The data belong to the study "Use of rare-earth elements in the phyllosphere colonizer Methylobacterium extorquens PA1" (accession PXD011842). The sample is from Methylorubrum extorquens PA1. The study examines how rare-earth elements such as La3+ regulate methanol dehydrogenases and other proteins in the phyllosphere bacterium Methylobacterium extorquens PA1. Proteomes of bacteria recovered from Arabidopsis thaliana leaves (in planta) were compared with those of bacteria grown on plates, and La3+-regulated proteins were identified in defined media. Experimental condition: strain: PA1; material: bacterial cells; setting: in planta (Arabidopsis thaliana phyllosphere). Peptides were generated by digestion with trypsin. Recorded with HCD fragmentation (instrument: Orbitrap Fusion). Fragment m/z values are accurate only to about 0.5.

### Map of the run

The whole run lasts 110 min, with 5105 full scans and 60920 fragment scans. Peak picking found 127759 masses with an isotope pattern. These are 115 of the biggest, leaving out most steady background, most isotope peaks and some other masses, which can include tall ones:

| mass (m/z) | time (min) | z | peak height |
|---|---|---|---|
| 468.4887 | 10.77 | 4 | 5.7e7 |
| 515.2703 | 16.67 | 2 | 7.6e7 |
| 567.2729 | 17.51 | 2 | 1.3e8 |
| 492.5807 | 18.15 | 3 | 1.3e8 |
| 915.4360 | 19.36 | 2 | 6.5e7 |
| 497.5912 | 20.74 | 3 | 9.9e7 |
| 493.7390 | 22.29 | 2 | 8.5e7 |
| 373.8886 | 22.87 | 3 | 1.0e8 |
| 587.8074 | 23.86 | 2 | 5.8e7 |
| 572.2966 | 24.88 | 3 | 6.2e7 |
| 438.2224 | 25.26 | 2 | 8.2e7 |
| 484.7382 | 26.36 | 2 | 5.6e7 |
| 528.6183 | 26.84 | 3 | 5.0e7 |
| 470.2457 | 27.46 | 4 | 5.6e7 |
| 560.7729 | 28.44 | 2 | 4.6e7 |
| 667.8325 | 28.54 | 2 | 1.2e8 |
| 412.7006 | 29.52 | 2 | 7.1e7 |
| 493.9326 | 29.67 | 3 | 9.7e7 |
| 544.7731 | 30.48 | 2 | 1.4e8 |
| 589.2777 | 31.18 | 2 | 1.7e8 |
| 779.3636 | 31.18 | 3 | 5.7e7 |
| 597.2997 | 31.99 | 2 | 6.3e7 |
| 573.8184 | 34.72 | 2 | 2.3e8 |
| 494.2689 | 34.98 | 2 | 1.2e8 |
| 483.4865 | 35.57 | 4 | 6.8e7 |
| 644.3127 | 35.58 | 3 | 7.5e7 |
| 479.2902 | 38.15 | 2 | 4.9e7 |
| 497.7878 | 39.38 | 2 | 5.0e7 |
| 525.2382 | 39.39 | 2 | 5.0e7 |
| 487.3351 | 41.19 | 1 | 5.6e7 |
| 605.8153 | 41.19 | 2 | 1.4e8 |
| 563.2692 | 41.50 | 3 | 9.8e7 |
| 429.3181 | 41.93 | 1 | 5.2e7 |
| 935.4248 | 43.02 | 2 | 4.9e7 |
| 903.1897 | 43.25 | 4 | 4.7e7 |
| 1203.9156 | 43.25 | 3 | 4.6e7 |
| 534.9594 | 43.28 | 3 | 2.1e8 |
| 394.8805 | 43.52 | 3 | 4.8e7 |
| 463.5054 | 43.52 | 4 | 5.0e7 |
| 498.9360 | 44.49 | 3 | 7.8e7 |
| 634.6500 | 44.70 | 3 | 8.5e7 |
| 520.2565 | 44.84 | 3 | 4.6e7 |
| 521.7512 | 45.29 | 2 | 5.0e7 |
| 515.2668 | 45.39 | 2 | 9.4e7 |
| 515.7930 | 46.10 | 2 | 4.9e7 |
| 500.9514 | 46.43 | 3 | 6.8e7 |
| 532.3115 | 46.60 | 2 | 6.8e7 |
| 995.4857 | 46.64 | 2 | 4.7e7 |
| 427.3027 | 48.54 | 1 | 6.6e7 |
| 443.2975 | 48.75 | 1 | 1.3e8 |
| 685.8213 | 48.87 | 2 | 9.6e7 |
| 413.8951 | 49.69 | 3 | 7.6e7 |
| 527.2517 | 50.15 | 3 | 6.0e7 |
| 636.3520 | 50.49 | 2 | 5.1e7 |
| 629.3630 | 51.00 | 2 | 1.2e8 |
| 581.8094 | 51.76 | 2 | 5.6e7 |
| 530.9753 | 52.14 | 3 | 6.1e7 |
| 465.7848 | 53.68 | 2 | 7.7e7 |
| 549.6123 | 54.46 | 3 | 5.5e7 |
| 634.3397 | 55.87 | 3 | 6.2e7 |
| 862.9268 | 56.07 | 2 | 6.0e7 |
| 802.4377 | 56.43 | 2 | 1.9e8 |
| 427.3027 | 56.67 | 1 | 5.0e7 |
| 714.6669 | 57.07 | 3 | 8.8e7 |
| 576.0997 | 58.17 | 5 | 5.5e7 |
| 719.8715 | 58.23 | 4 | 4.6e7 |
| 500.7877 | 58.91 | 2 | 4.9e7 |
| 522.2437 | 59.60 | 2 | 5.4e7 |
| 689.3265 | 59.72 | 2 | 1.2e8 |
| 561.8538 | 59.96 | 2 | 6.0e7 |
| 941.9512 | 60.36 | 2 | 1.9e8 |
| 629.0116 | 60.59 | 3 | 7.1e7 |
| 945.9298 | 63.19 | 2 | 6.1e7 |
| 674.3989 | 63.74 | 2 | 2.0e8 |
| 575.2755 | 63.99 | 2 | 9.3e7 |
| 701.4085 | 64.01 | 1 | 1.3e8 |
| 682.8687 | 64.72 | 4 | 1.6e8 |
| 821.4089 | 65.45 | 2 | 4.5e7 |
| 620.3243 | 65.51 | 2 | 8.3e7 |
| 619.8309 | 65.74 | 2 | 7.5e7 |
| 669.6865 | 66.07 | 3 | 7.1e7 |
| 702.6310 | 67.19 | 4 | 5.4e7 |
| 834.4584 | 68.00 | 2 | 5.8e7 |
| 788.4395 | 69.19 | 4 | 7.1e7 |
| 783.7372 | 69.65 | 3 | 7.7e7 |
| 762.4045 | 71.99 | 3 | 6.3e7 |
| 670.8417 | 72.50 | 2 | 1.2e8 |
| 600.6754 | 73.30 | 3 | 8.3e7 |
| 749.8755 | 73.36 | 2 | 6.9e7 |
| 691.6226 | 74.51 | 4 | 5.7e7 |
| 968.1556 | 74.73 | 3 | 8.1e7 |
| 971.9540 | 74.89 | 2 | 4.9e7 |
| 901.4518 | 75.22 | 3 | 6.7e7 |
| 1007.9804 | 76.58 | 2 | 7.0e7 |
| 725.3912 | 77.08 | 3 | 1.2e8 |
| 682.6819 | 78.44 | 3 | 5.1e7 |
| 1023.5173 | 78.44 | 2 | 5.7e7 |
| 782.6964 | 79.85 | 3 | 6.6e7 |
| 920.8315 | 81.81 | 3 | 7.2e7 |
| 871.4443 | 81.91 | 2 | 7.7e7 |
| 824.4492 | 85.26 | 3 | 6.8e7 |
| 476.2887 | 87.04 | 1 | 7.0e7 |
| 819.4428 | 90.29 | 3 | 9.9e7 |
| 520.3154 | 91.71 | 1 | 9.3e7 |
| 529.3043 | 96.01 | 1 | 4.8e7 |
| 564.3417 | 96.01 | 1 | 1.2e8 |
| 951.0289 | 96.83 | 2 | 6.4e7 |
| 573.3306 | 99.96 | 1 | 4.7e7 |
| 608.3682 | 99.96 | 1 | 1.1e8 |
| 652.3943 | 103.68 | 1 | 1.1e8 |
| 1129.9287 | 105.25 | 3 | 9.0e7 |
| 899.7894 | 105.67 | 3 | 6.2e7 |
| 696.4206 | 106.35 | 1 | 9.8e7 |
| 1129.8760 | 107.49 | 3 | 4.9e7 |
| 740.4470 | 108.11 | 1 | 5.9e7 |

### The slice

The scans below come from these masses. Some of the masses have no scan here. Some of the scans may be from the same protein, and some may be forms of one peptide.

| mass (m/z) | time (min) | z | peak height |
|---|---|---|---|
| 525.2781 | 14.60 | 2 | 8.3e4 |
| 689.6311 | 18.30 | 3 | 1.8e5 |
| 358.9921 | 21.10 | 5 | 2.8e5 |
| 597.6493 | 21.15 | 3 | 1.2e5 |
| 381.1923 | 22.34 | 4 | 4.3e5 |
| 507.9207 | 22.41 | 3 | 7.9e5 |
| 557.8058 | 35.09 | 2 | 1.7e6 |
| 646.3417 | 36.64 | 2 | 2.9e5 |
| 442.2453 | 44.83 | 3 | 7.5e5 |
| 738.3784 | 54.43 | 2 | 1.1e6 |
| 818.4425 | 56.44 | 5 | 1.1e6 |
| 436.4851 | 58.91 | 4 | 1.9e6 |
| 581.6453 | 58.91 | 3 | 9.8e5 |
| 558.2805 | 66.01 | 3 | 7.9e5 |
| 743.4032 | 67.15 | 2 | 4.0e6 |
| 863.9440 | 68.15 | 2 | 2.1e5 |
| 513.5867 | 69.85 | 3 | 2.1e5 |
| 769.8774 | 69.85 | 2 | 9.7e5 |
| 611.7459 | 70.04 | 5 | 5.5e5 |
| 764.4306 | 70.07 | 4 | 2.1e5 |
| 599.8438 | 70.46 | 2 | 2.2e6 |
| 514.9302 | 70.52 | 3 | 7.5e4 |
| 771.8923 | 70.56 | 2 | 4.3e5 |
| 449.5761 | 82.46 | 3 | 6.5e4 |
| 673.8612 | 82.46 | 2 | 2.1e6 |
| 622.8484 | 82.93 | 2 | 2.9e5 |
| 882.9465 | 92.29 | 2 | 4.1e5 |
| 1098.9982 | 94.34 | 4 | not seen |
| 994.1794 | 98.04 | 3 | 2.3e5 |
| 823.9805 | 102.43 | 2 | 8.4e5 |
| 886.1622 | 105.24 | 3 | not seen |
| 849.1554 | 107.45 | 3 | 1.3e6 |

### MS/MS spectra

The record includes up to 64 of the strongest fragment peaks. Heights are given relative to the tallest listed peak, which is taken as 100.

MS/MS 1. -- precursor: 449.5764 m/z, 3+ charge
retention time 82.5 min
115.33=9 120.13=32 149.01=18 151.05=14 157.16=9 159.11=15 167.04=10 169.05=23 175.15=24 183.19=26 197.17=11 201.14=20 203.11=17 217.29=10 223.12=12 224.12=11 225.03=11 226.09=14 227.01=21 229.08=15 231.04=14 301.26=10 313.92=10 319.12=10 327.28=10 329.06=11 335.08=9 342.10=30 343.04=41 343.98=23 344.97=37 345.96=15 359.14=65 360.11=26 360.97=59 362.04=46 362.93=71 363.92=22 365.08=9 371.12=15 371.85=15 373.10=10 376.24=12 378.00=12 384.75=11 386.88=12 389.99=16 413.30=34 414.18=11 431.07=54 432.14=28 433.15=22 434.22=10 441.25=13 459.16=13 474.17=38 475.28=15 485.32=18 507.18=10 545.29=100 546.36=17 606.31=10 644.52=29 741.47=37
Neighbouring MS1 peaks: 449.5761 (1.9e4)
Ions assigned: 120.13 -> immonium F, 175.15 -> y1, 201.14 -> a2, 229.08 -> b2, 342.10 -> b3-H2O or y3-NH3, 359.14 -> y3, 371.12 -> y7²⁺, 441.25 -> b4-H2O, 459.16 -> b4, 474.17 -> y4, 475.28 -> y4 13C, 545.29 -> y5, 546.36 -> y5 13C, 606.31 -> b5, 741.47 -> y7
Matches:
1) EVMVFPVADALR [confident, 99%]

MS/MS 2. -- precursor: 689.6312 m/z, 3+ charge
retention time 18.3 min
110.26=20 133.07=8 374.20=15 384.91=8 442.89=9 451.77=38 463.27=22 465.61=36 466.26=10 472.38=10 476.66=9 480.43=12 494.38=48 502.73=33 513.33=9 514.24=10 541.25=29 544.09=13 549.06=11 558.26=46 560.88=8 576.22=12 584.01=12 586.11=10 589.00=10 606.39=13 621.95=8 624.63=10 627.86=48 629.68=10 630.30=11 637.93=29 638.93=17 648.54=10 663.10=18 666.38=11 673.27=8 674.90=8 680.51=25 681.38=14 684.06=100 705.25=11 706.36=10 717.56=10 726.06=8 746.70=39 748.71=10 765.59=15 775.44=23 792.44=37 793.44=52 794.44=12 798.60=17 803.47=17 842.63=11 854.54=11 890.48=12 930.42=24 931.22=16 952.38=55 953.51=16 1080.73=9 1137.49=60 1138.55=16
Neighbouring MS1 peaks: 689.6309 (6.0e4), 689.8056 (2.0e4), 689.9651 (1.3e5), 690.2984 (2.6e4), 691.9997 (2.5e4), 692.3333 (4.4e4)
Ions assigned: 463.27 -> y4, 465.61 -> b8²⁺, 472.38 -> b4, 494.38 -> b9²⁺, 558.26 -> b10²⁺ or y5-H2O, 627.86 -> y16³⁺, 630.30 -> b6, 637.93 -> y11²⁺, 705.25 -> y6, 746.70 -> b13²⁺, 775.44 -> b7-H2O or y7-NH3, 792.44 -> y7, 793.44 -> b7, 794.44 -> b7 13C, 798.60 -> y14²⁺, 930.42 -> b8, 931.22 -> b8 13C, 952.38 -> y8, 953.51 -> y8 13C, 1137.49 -> y10, 1138.55 -> y10 13C
Matches:
1) ADREGTYHGQC(+57.02)SELC(+57.02)GAR [confident, 99%]

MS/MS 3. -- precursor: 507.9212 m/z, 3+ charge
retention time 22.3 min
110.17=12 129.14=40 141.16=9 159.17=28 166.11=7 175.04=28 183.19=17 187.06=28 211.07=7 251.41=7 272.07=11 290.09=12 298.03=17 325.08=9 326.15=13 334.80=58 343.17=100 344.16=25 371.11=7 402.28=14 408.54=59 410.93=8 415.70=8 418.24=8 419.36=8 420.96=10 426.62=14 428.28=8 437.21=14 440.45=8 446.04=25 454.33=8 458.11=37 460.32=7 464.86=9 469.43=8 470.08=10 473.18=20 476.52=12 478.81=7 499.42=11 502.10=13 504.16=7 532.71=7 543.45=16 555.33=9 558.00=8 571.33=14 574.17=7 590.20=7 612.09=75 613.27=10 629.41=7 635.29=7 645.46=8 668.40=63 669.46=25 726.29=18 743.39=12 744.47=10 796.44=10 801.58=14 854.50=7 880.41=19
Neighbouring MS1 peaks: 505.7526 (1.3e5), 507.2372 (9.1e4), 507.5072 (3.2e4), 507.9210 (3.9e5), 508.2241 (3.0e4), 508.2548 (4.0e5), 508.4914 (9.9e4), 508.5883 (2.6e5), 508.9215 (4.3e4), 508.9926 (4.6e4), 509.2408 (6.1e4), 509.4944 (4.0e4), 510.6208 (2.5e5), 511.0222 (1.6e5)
Ions assigned: 110.17 -> immonium H, 175.04 -> y1, 187.06 -> b2, 272.07 -> a3, 334.80 -> y6²⁺, 343.17 -> y3, 408.54 -> y10³⁺, 437.21 -> b4, 458.11 -> y4, 476.52 -> b8²⁺, 502.10 -> precursor-H2O³⁺, 532.71 -> b9²⁺, 543.45 -> y9²⁺, 571.33 -> y5, 590.20 -> b10²⁺, 612.09 -> y10²⁺, 668.40 -> y6 or y11²⁺, 726.29 -> b6, 796.44 -> y7, 854.50 -> b7
Matches:
1) DAIHC(+57.02)EKPIDPAR [confident, 99%]

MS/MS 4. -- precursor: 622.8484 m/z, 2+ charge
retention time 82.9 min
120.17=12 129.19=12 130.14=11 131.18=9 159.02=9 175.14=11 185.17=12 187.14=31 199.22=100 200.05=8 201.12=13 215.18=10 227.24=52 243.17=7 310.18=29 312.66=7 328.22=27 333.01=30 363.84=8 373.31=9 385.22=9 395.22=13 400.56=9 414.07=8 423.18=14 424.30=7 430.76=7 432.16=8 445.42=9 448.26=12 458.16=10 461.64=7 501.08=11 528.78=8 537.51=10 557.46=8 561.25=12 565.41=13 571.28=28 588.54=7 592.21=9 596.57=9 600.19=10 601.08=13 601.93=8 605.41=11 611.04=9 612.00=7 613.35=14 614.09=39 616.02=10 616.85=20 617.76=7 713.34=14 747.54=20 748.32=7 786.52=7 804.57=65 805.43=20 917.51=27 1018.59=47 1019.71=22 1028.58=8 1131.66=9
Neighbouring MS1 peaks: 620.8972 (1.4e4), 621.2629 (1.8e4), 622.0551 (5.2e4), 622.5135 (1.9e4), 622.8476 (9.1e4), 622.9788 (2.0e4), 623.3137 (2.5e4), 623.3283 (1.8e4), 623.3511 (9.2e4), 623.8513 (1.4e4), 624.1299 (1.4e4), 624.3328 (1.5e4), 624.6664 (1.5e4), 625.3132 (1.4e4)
Ions assigned: 129.19 -> y1-H2O, 159.02 -> immonium W, 199.22 -> a2, 227.24 -> b2, 310.18 -> b3-H2O, 328.22 -> b3, 448.26 -> y4, 557.46 -> y10-H2O²⁺, 561.25 -> y5, 614.09 -> precursor-H2O²⁺, 747.54 -> y6, 786.52 -> y7-H2O, 804.57 -> y7, 805.43 -> y7 13C, 917.51 -> y8, 1018.59 -> y9, 1019.71 -> y9 13C, 1131.66 -> y10
Matches:
1) LLTLGWLDGEK [confident, 99%]

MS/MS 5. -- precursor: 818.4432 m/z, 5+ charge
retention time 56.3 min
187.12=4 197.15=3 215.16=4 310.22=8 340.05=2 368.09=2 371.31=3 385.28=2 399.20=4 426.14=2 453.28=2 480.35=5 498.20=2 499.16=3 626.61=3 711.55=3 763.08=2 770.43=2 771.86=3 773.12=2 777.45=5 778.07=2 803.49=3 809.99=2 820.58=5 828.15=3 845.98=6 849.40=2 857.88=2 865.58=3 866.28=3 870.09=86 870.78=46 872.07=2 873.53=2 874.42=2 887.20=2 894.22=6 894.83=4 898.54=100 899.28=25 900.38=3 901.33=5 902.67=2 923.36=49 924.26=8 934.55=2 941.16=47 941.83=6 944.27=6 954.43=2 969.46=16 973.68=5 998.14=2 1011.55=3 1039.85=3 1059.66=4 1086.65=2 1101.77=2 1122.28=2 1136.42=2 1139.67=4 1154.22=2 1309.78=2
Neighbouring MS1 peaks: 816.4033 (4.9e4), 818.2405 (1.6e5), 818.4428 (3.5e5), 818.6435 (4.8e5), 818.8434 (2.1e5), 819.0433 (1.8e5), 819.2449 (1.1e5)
Ions assigned: no assignments
Matches: no peptide assigned

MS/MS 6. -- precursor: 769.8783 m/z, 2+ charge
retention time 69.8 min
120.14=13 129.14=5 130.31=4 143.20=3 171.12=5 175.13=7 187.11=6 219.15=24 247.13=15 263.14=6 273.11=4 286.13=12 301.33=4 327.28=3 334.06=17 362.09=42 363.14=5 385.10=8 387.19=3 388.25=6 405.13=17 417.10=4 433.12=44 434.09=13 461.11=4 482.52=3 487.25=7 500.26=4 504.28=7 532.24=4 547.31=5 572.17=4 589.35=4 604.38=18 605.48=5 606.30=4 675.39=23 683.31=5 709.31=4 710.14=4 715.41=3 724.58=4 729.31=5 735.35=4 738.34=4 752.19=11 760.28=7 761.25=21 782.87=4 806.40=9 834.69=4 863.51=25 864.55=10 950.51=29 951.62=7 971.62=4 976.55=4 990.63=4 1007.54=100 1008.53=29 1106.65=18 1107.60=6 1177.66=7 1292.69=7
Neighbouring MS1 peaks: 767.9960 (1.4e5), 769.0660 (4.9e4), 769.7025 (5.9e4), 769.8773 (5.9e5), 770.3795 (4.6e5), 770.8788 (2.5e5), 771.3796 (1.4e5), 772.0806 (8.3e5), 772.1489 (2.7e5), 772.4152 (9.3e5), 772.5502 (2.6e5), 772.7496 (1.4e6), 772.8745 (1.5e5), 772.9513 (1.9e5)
Ions assigned: 120.14 -> immonium F, 175.13 -> y1, 219.15 -> a2, 247.13 -> b2, 362.09 -> b3, 363.14 -> b3 13C, 405.13 -> a4, 433.12 -> b4, 434.09 -> b4 13C, 532.24 -> b5, 547.31 -> y4, 589.35 -> b6, 604.38 -> y5, 605.48 -> y5 13C, 675.39 -> y6, 715.41 -> b8-H2O, 806.40 -> y7, 863.51 -> y8, 864.55 -> y8 13C, 950.51 -> y9, 951.62 -> y9 13C, 1007.54 -> y10, 1008.53 -> y10 13C, 1106.65 -> y11, 1107.60 -> y11 13C, 1177.66 -> y12, 1292.69 -> y13
Matches:
1) VFDAVGSGMAGLQMR [confident, 99%]

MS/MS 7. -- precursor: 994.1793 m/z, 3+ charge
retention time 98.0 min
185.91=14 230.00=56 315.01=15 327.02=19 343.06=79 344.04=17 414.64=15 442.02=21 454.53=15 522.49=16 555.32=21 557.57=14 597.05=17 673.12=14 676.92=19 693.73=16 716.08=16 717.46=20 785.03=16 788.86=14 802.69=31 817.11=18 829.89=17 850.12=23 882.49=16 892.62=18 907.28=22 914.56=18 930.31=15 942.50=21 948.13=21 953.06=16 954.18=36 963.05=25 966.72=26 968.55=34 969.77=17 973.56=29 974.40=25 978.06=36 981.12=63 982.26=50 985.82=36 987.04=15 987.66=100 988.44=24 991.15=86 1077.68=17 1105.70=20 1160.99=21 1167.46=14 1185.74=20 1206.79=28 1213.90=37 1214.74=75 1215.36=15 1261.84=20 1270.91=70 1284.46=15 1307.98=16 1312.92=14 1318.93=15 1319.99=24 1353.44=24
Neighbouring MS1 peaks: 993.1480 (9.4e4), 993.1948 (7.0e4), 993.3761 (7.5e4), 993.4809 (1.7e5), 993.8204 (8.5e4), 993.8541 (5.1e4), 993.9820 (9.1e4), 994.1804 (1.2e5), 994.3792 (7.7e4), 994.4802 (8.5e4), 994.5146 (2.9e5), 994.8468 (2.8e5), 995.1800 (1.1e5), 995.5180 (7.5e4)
Ions assigned: 230.00 -> b2, 343.06 -> b3, 555.32 -> b5, 785.03 -> y14²⁺, 954.18 -> y18-H2O²⁺, 963.05 -> y18²⁺, 987.66 -> b20²⁺, 1213.90 -> y24²⁺, 1284.46 -> b13, 1319.99 -> y26²⁺
Matches:
1) DNLVLGSEGNGIDGAHILTPMPYLISAGR [probable, 90%]

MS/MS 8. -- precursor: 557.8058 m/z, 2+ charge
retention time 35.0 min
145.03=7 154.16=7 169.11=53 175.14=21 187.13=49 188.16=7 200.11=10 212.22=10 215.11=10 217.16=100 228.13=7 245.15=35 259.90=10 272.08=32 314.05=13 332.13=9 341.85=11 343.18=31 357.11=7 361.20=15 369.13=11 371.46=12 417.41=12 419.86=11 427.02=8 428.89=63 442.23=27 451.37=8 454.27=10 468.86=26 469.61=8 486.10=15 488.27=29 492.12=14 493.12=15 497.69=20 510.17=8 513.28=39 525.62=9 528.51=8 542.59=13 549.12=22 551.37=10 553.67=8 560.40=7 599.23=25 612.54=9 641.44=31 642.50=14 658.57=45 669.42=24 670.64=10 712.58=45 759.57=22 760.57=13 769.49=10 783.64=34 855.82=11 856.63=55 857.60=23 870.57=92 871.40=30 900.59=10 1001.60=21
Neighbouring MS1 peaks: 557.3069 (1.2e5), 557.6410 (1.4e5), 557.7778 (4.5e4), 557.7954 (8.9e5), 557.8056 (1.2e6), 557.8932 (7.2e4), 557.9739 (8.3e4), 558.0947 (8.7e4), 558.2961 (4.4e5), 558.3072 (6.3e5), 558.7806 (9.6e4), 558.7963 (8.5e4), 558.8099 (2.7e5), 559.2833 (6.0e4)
Ions assigned: 175.14 -> y1, 217.16 -> a2, 228.13 -> b2-NH3, 245.15 -> b2, 272.08 -> y2, 314.05 -> b3-H2O, 332.13 -> b3, 343.18 -> y3, 357.11 -> y7²⁺, 442.23 -> y4, 513.28 -> y5, 549.12 -> precursor-H2O²⁺, 641.44 -> y6, 642.50 -> y6 13C, 712.58 -> y7, 783.64 -> y8, 870.57 -> y9, 871.40 -> y9 13C, 1001.60 -> y10
Matches:
1) IMSAAQAVAPR [confident, 99%]

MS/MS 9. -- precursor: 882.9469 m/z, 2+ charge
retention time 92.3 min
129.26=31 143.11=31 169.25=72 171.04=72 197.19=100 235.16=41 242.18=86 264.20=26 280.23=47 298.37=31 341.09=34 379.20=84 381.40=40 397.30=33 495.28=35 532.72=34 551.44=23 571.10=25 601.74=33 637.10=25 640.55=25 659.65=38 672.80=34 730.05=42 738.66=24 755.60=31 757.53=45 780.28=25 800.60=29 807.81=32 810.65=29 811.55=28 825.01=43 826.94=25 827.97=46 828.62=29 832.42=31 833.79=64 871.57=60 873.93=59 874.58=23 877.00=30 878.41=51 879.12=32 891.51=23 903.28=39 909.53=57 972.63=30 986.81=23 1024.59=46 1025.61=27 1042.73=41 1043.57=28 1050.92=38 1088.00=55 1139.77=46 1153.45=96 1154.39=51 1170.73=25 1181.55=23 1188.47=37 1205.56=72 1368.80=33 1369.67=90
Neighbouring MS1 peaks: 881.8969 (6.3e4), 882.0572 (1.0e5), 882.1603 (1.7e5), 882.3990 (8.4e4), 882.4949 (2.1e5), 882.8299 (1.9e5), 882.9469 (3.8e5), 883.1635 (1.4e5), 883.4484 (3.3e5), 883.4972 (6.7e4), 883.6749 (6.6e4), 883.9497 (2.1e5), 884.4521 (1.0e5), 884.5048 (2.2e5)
Ions assigned: 129.26 -> y1-H2O, 169.25 -> a2, 197.19 -> b2, 381.40 -> y3, 397.30 -> b4, 551.44 -> y5, 833.79 -> y15²⁺, 873.93 -> precursor-H2O²⁺, 1042.73 -> y10, 1043.57 -> y10 13C, 1205.56 -> y11, 1368.80 -> y12
Matches:
1) VPVTYYASFADGLFSK [probable, 90%]

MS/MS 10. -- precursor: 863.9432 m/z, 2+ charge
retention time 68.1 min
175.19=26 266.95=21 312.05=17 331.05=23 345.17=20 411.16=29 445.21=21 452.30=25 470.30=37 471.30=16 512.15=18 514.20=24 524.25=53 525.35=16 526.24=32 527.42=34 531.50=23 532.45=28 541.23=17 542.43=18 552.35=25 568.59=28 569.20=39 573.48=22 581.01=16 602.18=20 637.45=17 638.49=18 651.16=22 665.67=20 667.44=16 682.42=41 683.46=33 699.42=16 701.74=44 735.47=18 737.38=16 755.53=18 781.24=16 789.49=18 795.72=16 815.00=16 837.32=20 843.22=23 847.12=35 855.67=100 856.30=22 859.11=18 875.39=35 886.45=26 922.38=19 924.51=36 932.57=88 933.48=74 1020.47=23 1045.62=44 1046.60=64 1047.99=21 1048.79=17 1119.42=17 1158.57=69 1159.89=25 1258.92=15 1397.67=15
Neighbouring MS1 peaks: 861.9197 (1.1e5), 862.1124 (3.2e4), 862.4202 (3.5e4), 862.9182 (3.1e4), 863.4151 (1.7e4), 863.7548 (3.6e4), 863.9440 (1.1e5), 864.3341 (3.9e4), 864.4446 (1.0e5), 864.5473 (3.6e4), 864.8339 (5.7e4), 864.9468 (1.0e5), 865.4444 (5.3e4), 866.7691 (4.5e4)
Ions assigned: no assignments
Matches: no reliable match

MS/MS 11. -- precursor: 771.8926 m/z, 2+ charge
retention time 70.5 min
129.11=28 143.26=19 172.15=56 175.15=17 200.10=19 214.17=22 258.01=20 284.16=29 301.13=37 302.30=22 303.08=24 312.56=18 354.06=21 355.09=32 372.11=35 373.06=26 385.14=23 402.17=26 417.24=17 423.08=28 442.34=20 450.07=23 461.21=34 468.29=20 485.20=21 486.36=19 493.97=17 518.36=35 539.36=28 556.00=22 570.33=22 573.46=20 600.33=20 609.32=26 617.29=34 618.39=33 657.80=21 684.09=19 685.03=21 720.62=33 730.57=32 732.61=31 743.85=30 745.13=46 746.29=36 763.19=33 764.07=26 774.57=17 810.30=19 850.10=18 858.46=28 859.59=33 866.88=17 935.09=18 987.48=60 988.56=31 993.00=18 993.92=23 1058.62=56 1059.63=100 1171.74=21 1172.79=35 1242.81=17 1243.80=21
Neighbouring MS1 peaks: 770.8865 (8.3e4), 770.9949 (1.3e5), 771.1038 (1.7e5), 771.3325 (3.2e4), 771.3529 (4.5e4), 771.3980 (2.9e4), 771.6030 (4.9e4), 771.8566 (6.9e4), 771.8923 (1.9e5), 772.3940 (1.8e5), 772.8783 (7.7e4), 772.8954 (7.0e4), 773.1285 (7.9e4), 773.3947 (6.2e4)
Ions assigned: 172.15 -> b2, 175.15 -> y1, 284.16 -> b3-NH3, 301.13 -> b3, 354.06 -> b4-H2O, 355.09 -> b4-NH3, 372.11 -> b4, 417.24 -> y3, 468.29 -> b5-NH3, 485.20 -> b5, 539.36 -> b6-NH3, 600.33 -> y5-NH3, 617.29 -> y5, 763.19 -> precursor-H2O²⁺, 858.46 -> y7, 987.48 -> y8, 988.56 -> y8 13C, 1058.62 -> y9, 1171.74 -> y10
Matches:
1) NGEALAEIQAEIER [confident, 99%]

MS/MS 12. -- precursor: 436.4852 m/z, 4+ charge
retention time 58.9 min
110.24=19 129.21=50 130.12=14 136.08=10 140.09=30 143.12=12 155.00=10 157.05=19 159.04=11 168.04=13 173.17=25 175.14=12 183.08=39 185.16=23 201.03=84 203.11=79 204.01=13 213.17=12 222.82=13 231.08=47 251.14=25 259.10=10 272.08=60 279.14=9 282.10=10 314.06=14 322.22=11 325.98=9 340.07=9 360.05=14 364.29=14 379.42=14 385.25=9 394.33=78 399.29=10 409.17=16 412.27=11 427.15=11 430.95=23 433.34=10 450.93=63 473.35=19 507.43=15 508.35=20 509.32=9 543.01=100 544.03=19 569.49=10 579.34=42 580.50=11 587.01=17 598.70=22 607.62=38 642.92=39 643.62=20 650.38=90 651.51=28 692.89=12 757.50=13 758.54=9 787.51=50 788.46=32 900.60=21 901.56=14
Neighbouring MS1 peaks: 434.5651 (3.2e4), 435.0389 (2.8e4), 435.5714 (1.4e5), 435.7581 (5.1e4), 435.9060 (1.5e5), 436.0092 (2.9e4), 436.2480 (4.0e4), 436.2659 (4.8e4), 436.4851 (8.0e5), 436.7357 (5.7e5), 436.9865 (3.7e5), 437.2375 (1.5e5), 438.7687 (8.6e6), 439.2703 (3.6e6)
Ions assigned: 175.14 -> y1, 203.11 -> a2, 231.08 -> b2, 272.08 -> y2, 360.05 -> b3, 394.33 -> y7²⁺, 409.17 -> y3, 450.93 -> y8²⁺, 507.43 -> y9²⁺, 508.35 -> y4, 509.32 -> y4 13C, 543.01 -> y10²⁺, 579.34 -> y5, 580.50 -> y5 13C, 607.62 -> y11²⁺, 642.92 -> y12²⁺, 650.38 -> y6, 651.51 -> y6 13C, 692.89 -> y13²⁺, 787.51 -> y7, 788.46 -> y7 13C, 900.60 -> y8, 901.56 -> y8 13C
Matches:
1) TEEVAEAILHAAVHPR [confident, 99%]

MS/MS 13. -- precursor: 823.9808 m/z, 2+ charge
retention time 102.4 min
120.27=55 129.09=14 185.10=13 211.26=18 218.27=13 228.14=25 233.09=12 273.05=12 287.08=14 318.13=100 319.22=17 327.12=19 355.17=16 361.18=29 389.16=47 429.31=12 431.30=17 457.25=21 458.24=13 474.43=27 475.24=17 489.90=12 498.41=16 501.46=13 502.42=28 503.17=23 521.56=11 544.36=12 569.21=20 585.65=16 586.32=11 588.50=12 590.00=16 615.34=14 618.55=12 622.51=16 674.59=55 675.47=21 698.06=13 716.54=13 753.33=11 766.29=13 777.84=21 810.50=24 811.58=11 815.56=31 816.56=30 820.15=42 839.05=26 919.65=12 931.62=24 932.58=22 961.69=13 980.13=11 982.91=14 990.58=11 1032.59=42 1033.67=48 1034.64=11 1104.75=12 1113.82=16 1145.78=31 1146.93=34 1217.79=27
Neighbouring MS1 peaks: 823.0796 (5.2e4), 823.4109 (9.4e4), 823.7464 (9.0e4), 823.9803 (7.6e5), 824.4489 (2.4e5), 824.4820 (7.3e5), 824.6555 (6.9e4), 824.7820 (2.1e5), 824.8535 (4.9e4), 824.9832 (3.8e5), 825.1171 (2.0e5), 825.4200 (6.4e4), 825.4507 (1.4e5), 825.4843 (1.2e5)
Ions assigned: 120.27 -> immonium F, 129.09 -> y1-H2O, 218.27 -> y2, 318.13 -> b3, 431.30 -> b4, 474.43 -> a5, 502.42 -> b5, 615.34 -> b6, 674.59 -> y6, 675.47 -> y6 13C, 716.54 -> b7, 816.56 -> y8, 931.62 -> y9, 1032.59 -> y10, 1145.78 -> y11
Matches:
1) LGFIALTDAAPLFVAK [confident, 99%]

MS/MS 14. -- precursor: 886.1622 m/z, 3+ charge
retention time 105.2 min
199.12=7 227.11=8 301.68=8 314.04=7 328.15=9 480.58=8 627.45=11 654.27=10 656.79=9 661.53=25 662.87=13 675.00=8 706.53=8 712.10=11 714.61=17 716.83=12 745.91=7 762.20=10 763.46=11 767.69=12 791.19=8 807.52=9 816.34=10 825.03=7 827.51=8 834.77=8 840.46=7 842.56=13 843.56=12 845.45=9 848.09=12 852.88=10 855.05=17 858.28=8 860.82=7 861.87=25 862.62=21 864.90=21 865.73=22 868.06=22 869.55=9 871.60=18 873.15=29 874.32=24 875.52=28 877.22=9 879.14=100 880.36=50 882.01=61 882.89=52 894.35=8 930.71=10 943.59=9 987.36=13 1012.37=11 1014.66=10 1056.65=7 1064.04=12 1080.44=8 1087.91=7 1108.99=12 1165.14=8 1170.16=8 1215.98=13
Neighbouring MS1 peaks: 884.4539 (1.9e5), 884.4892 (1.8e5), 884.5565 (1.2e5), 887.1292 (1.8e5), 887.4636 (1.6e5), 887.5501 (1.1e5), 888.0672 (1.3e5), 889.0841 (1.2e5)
Ions assigned: 199.12 -> a2, 227.11 -> b2, 328.15 -> b3, 627.45 -> y5, 661.53 -> b12-H2O²⁺, 714.61 -> y6 or y18-H2O³⁺, 842.56 -> y7, 873.15 -> y15²⁺, 930.71 -> y16²⁺, 943.59 -> y8, 987.36 -> y17²⁺, 1064.04 -> b19²⁺, 1108.99 -> y19²⁺, 1165.14 -> y20²⁺, 1215.98 -> y21²⁺
Matches:
1) LLTLGWLDGEKILNFTQSPIEIR [confident, 99%]

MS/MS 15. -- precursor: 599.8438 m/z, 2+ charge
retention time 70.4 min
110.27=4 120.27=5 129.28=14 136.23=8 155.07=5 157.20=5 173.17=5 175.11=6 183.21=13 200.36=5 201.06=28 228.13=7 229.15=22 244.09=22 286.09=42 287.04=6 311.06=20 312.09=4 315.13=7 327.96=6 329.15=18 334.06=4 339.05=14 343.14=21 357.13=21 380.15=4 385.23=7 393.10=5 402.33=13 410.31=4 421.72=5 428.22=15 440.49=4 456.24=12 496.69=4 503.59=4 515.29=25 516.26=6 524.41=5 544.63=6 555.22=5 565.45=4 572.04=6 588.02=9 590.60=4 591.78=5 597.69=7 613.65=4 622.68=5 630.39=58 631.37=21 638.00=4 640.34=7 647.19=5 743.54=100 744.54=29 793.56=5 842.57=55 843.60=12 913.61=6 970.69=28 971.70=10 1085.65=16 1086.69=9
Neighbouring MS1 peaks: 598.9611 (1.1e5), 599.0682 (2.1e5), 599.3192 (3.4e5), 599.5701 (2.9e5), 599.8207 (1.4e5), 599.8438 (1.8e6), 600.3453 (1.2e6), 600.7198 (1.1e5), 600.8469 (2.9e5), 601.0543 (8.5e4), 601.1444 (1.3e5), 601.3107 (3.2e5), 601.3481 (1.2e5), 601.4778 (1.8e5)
Ions assigned: 157.20 -> y1-H2O, 175.11 -> y1, 201.06 -> a2, 229.15 -> b2, 286.09 -> b3, 329.15 -> a4, 339.05 -> b4-H2O, 357.13 -> b4, 385.23 -> y3-NH3, 402.33 -> y3, 428.22 -> a5, 456.24 -> b5, 515.29 -> y4, 516.26 -> y4 13C, 630.39 -> y5, 631.37 -> y5 13C, 743.54 -> y6, 744.54 -> y6 13C, 842.57 -> y7, 843.60 -> y7 13C, 913.61 -> y8, 970.69 -> y9, 971.70 -> y9 13C, 1085.65 -> y10, 1086.69 -> y10 13C
Matches:
1) IDGAVLDINLR [confident, 99%]

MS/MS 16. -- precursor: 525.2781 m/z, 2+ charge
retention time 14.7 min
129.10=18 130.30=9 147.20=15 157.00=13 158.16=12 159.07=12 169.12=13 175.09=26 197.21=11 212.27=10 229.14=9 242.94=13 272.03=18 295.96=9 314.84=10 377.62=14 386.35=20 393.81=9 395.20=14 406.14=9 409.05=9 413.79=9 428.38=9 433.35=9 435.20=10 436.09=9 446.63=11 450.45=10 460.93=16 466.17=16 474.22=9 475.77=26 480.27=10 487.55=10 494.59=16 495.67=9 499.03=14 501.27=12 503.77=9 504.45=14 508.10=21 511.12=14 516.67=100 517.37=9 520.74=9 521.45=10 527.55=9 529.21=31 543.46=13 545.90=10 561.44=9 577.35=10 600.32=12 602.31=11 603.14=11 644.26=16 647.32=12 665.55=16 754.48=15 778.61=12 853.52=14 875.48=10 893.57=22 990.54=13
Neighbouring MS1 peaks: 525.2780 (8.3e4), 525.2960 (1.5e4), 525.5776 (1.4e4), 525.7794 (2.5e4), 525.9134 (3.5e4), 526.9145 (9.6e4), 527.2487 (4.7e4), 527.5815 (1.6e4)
Ions assigned: 129.10 -> a1, 175.09 -> y1, 272.03 -> b2, 516.67 -> precursor-H2O²⁺, 647.32 -> b5, 665.55 -> y7, 778.61 -> y8, 875.48 -> b9, 893.57 -> y9
Matches:
1) RDIYVGGGGR [likely, 75%]

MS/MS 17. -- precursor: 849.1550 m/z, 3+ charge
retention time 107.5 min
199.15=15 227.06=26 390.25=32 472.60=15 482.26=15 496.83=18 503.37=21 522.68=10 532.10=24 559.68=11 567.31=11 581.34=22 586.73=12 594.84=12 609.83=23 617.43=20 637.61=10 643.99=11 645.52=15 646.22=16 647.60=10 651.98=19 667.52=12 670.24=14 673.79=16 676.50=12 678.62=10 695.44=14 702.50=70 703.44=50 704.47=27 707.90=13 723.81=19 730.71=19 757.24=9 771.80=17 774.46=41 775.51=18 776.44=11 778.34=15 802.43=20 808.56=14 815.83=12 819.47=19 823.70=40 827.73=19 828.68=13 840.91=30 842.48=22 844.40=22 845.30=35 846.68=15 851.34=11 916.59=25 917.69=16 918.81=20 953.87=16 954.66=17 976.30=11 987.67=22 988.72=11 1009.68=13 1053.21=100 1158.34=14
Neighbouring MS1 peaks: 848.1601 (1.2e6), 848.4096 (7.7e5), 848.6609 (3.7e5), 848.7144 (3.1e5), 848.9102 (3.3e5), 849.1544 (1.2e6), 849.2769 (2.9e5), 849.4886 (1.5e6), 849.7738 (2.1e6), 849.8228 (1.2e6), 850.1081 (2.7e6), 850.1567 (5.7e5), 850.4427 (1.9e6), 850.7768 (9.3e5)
Ions assigned: 390.25 -> y4, 482.26 -> b10²⁺, 503.37 -> y5, 532.10 -> b11²⁺, 581.34 -> b12²⁺, 645.52 -> b14²⁺, 702.50 -> b7-H2O, 703.44 -> y7, 704.47 -> y7 13C, 774.46 -> y8, 775.51 -> y8 13C, 815.83 -> b18²⁺, 827.73 -> y19²⁺, 851.34 -> b19²⁺, 916.59 -> y10, 917.69 -> y10 13C, 987.67 -> y11, 988.72 -> y11 13C
Matches:
1) GTLHPLTTAAVVAGVGLAAAASLLGGTR [probable, 90%]

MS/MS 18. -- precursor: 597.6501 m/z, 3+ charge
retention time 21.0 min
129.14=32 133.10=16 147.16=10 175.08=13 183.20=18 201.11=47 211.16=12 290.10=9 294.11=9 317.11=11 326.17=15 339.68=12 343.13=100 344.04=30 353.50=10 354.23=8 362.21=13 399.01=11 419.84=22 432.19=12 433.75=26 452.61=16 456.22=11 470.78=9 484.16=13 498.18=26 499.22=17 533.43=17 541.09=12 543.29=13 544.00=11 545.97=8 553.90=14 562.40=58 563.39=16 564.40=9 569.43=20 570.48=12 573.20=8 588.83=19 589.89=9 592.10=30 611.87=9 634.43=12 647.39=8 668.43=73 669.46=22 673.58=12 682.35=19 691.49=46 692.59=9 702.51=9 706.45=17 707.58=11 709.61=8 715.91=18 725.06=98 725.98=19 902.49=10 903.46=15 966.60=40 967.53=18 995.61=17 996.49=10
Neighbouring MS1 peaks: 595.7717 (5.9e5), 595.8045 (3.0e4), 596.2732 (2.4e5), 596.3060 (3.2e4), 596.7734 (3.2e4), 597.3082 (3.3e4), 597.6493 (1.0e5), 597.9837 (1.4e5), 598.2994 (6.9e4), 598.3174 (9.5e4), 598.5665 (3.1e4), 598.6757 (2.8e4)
Relative to scan 3, this peptide measures about 269.19 Da heavier. Shared peaks include scan 3's y1, y3, y9²⁺ and y10²⁺. Moved by the same mass, divided by the ion's charge: that scan's b2 to 456.22 (b4 here), b4 to 706.45 (b6 here), b6 to 995.61 (b8 here), b10²⁺ to 725.06 (b12²⁺ here).
Ions assigned: 175.08 -> y1, 343.13 -> y3, 399.01 -> y7²⁺, 433.75 -> b7²⁺, 456.22 -> b4, 543.29 -> y9²⁺, 562.40 -> b9²⁺, 569.43 -> b5, 611.87 -> y10²⁺, 668.43 -> y6, 669.46 -> y6 13C, 706.45 -> b6, 715.91 -> b12-H2O²⁺, 725.06 -> b12²⁺, 995.61 -> b8, 996.49 -> b8 13C
Matches:
1) LRDAIHC(+57.02)EKPIDPAR [confident, 99%]

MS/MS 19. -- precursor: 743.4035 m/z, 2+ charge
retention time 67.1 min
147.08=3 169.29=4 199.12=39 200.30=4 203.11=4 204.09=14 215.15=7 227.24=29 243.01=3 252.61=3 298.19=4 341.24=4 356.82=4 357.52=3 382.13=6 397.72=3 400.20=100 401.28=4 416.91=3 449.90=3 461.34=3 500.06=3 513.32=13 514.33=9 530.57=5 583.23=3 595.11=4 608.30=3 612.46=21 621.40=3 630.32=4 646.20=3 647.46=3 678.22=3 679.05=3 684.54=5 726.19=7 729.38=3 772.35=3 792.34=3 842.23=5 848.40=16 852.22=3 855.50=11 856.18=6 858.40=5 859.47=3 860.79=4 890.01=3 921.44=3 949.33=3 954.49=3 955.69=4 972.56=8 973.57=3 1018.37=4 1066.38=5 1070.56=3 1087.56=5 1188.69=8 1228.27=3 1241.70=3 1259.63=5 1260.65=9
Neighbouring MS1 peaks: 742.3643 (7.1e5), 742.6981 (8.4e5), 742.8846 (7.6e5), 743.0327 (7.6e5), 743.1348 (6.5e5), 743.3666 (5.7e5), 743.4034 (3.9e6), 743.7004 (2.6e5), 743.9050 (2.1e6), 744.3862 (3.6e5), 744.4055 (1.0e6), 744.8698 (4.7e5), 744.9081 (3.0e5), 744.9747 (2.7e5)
Ions assigned: 147.08 -> y1, 199.12 -> a2, 204.09 -> y2, 227.24 -> b2, 298.19 -> b3, 400.20 -> y4, 401.28 -> y4 13C, 513.32 -> y5, 514.33 -> b5, 612.46 -> y6, 630.32 -> y12²⁺, 858.40 -> y8, 859.47 -> y8 13C, 954.49 -> y9-H2O, 972.56 -> y9, 1070.56 -> y10-NH3, 1087.56 -> y10, 1188.69 -> y11, 1241.70 -> y12-H2O, 1259.63 -> y12
Matches:
1) LLATDNDMVIPVGK [confident, 99%]

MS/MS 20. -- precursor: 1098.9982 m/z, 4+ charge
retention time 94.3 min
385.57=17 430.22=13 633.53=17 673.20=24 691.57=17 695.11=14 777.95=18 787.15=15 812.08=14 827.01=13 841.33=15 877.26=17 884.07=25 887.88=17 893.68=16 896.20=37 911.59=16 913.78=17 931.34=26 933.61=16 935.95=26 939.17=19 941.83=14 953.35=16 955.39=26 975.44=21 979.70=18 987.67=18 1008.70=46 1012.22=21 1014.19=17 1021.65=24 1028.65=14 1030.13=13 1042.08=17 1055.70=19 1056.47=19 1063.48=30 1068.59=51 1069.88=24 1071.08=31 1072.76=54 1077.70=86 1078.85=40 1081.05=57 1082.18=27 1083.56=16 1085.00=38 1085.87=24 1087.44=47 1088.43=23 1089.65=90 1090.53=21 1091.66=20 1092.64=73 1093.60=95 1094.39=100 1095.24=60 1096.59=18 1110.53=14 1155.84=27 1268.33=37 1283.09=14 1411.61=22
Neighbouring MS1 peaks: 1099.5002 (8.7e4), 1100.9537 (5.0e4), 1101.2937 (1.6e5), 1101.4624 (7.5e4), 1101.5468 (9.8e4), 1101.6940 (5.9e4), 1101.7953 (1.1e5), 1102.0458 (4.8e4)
Ions assigned: no assignments
Matches: unknown

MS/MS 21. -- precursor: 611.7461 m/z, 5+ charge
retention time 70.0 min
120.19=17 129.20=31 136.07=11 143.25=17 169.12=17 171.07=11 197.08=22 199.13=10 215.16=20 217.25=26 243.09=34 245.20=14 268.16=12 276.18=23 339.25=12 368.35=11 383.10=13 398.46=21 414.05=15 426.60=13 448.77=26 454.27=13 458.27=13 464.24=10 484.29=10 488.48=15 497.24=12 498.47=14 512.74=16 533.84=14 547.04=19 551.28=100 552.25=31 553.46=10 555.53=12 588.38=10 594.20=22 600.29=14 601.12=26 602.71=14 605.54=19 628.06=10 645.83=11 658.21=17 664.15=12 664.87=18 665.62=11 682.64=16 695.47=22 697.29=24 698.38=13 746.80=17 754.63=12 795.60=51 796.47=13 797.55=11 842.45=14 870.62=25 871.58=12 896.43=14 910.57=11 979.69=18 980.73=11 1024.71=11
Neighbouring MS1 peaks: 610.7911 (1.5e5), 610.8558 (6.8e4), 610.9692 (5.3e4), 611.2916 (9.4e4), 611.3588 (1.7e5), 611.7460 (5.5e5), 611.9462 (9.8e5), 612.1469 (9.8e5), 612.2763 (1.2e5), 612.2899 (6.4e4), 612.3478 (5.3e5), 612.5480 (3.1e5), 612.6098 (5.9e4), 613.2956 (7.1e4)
Ions assigned: 120.19 -> immonium F, 215.16 -> a2, 243.09 -> b2, 383.10 -> y3, 398.46 -> y7²⁺, 454.27 -> y4, 484.29 -> b4 or b9²⁺, 533.84 -> b10²⁺, 551.28 -> y5, 552.25 -> y5 13C, 746.80 -> y14²⁺, 795.60 -> y7, 796.47 -> y7 13C, 870.62 -> b8, 871.58 -> b8 13C, 896.43 -> y8
Matches:
1) IELKEEGAPVAVTLIKPAAIDTPFPAHAR [probable, 90%]

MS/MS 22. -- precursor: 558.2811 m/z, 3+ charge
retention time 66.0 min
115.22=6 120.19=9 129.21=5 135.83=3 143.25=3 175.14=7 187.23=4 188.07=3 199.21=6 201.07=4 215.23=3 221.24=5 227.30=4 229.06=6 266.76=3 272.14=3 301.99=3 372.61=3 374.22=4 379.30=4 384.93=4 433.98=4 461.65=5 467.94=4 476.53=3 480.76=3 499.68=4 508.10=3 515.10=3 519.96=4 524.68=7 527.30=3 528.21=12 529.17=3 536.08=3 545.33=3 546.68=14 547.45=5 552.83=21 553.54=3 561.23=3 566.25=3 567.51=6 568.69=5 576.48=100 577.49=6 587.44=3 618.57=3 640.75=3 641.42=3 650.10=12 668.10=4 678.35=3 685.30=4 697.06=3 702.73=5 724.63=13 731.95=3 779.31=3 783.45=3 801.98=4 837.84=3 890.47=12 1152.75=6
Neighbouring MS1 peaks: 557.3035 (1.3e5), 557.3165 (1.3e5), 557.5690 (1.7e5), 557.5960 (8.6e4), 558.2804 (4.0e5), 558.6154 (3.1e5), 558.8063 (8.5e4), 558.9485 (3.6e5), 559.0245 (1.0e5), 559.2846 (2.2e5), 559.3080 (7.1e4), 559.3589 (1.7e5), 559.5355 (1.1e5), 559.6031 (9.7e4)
Ions assigned: 120.19 -> immonium F, 143.25 -> b2, 175.14 -> y1, 528.21 -> y9²⁺, 576.48 -> y10²⁺, 587.44 -> y4, 650.10 -> y11²⁺
Matches:
1) AAMTFPGGTHDLWIR [confident, 98%]

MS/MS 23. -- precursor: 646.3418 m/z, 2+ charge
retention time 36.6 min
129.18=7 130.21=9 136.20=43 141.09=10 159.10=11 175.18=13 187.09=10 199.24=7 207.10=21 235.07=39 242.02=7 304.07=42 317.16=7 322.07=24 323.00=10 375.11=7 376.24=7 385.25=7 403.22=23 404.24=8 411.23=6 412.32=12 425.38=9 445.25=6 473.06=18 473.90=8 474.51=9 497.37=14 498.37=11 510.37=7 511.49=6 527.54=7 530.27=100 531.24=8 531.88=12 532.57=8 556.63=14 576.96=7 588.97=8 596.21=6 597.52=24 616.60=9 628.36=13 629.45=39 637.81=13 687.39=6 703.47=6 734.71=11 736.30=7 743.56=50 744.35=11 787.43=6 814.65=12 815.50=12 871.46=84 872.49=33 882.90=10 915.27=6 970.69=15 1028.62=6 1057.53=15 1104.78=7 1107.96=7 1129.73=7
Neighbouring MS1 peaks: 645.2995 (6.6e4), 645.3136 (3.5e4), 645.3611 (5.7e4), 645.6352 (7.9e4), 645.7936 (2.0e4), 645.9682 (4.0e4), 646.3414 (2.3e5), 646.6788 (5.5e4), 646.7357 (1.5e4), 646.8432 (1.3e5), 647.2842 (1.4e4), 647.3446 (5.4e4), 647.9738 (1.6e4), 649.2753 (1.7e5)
Ions assigned: 175.18 -> y1, 207.10 -> a2, 235.07 -> b2, 304.07 -> b3-H2O, 317.16 -> y3, 322.07 -> b3, 403.22 -> b4-H2O, 404.24 -> b4-H2O 13C, 473.06 -> y5, 473.90 -> y5 13C, 530.27 -> y6, 629.45 -> y7, 743.56 -> y8, 814.65 -> y9, 871.46 -> y10, 872.49 -> y10 13C, 970.69 -> y11, 1028.62 -> b12-H2O, 1057.53 -> y12
Matches:
1) YASVGANVGGVAAR [confident, 99%]

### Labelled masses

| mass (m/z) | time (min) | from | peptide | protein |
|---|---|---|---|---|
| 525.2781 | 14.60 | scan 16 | RDIYVGGGGR (uncertain) | SDR family NAD(P)-dependent oxidoreductase (A0AAX3WMN3), if the peptide is right |
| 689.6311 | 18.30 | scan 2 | ADREGTYHGQC(+57.02)SELC(+57.02)GAR | Cytochrome c oxidase subunit 2 (B7KVJ9) |
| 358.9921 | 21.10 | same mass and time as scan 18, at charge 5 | LRDAIHC(+57.02)EKPIDPAR | Response regulator (A0A1S1P890) |
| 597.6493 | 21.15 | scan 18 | LRDAIHC(+57.02)EKPIDPAR | Response regulator (A0A1S1P890) |
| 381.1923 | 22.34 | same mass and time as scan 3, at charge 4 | DAIHC(+57.02)EKPIDPAR | Response regulator (A0A1S1P890) |
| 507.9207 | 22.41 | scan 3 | DAIHC(+57.02)EKPIDPAR | Response regulator (A0A1S1P890) |
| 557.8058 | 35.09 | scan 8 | IMSAAQAVAPR | SDR family NAD(P)-dependent oxidoreductase (A0AAX3WMN3) |
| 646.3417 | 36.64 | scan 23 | YASVGANVGGVAAR | ABC1 atypical kinase-like domain-containing protein (A0A2N9AQN0) |
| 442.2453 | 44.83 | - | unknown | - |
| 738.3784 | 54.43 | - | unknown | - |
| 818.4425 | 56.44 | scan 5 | unknown | - |
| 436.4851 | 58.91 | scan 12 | TEEVAEAILHAAVHPR | SDR family NAD(P)-dependent oxidoreductase (A0AAX3WMN3) |
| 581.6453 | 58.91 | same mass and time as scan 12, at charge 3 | TEEVAEAILHAAVHPR | SDR family NAD(P)-dependent oxidoreductase (A0AAX3WMN3) |
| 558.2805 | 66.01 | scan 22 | AAMTFPGGTHDLWIR | Bicarbonate-binding protein (A0A1S1PAA2) |
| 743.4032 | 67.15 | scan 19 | LLATDNDMVIPVGK | Cytochrome c oxidase subunit 2 (B7KVJ9) |
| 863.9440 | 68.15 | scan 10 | unknown | - |
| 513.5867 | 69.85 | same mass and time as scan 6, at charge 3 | VFDAVGSGMAGLQMR | SDR family NAD(P)-dependent oxidoreductase (A0AAX3WMN3) |
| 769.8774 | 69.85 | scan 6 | VFDAVGSGMAGLQMR | SDR family NAD(P)-dependent oxidoreductase (A0AAX3WMN3) |
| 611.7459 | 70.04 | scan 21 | IELKEEGAPVAVTLIKPAAIDTPFPAHAR | SDR family NAD(P)-dependent oxidoreductase (A0AAX3WMN3) |
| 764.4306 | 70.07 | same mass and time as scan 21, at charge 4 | IELKEEGAPVAVTLIKPAAIDTPFPAHAR | SDR family NAD(P)-dependent oxidoreductase (A0AAX3WMN3) |
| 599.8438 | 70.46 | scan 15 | IDGAVLDINLR | Response regulator (A0A1S1P890) |
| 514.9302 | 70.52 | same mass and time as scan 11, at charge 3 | NGEALAEIQAEIER | SDR family NAD(P)-dependent oxidoreductase (A0AAX3WMN3) |
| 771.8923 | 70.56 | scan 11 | NGEALAEIQAEIER | SDR family NAD(P)-dependent oxidoreductase (A0AAX3WMN3) |
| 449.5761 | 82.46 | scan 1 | EVMVFPVADALR | Response regulator (A0A1S1P890) |
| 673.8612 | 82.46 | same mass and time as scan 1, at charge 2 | EVMVFPVADALR | Response regulator (A0A1S1P890) |
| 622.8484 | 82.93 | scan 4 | LLTLGWLDGEK | ABC1 atypical kinase-like domain-containing protein (A0A2N9AQN0) |
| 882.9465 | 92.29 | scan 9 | VPVTYYASFADGLFSK | cyoA |
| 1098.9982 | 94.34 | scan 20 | unknown | - |
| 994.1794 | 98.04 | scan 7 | DNLVLGSEGNGIDGAHILTPMPYLISAGR | Bicarbonate-binding protein (A0A1S1PAA2) |
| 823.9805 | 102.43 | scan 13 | LGFIALTDAAPLFVAK | Bicarbonate-binding protein (A0A1S1PAA2) |
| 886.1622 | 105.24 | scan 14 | LLTLGWLDGEKILNFTQSPIEIR | ABC1 atypical kinase-like domain-containing protein (A0A2N9AQN0) |
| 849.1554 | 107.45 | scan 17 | GTLHPLTTAAVVAGVGLAAAASLLGGTR | SDR family NAD(P)-dependent oxidoreductase (A0AAX3WMN3) |

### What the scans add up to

- Scans 1, 3, 15 and 18: 4 peptides of Response regulator (BK022_14300, A0A1S1P890, Methylorubrum extorquens). These scans cover residues 57-79 and 100-114 of its 126 residues.
- Scans 2 and 19: 2 peptides of Cytochrome c oxidase subunit 2 (Mchl_3587, B7KVJ9, Methylorubrum extorquens). These scans cover residues 171-184 and 222-239 of its 279 residues.
- Scans 4, 14 and 23: 3 peptides of ABC1 atypical kinase-like domain-containing protein (TK0001_3036, A0A2N9AQN0, Methylorubrum extorquens). These scans cover residues 18-31 and 230-252 of its 456 residues.
- Scans 6, 8, 11, 12, 17 and 21: 6 peptides of SDR family NAD(P)-dependent oxidoreductase (KEC54_07935, A0AAX3WMN3, Methylorubrum extorquens). These scans cover residues 44-57, 175-203, 219-234, 245-270 and 307-334 of its 336 residues. Scan 16 may belong here too.
- Scans 7, 13 and 22: 3 peptides of Bicarbonate-binding protein (BK022_01330, A0A1S1PAA2, Methylorubrum extorquens). These scans cover residues 49-64, 90-118 and 175-189 of its 430 residues.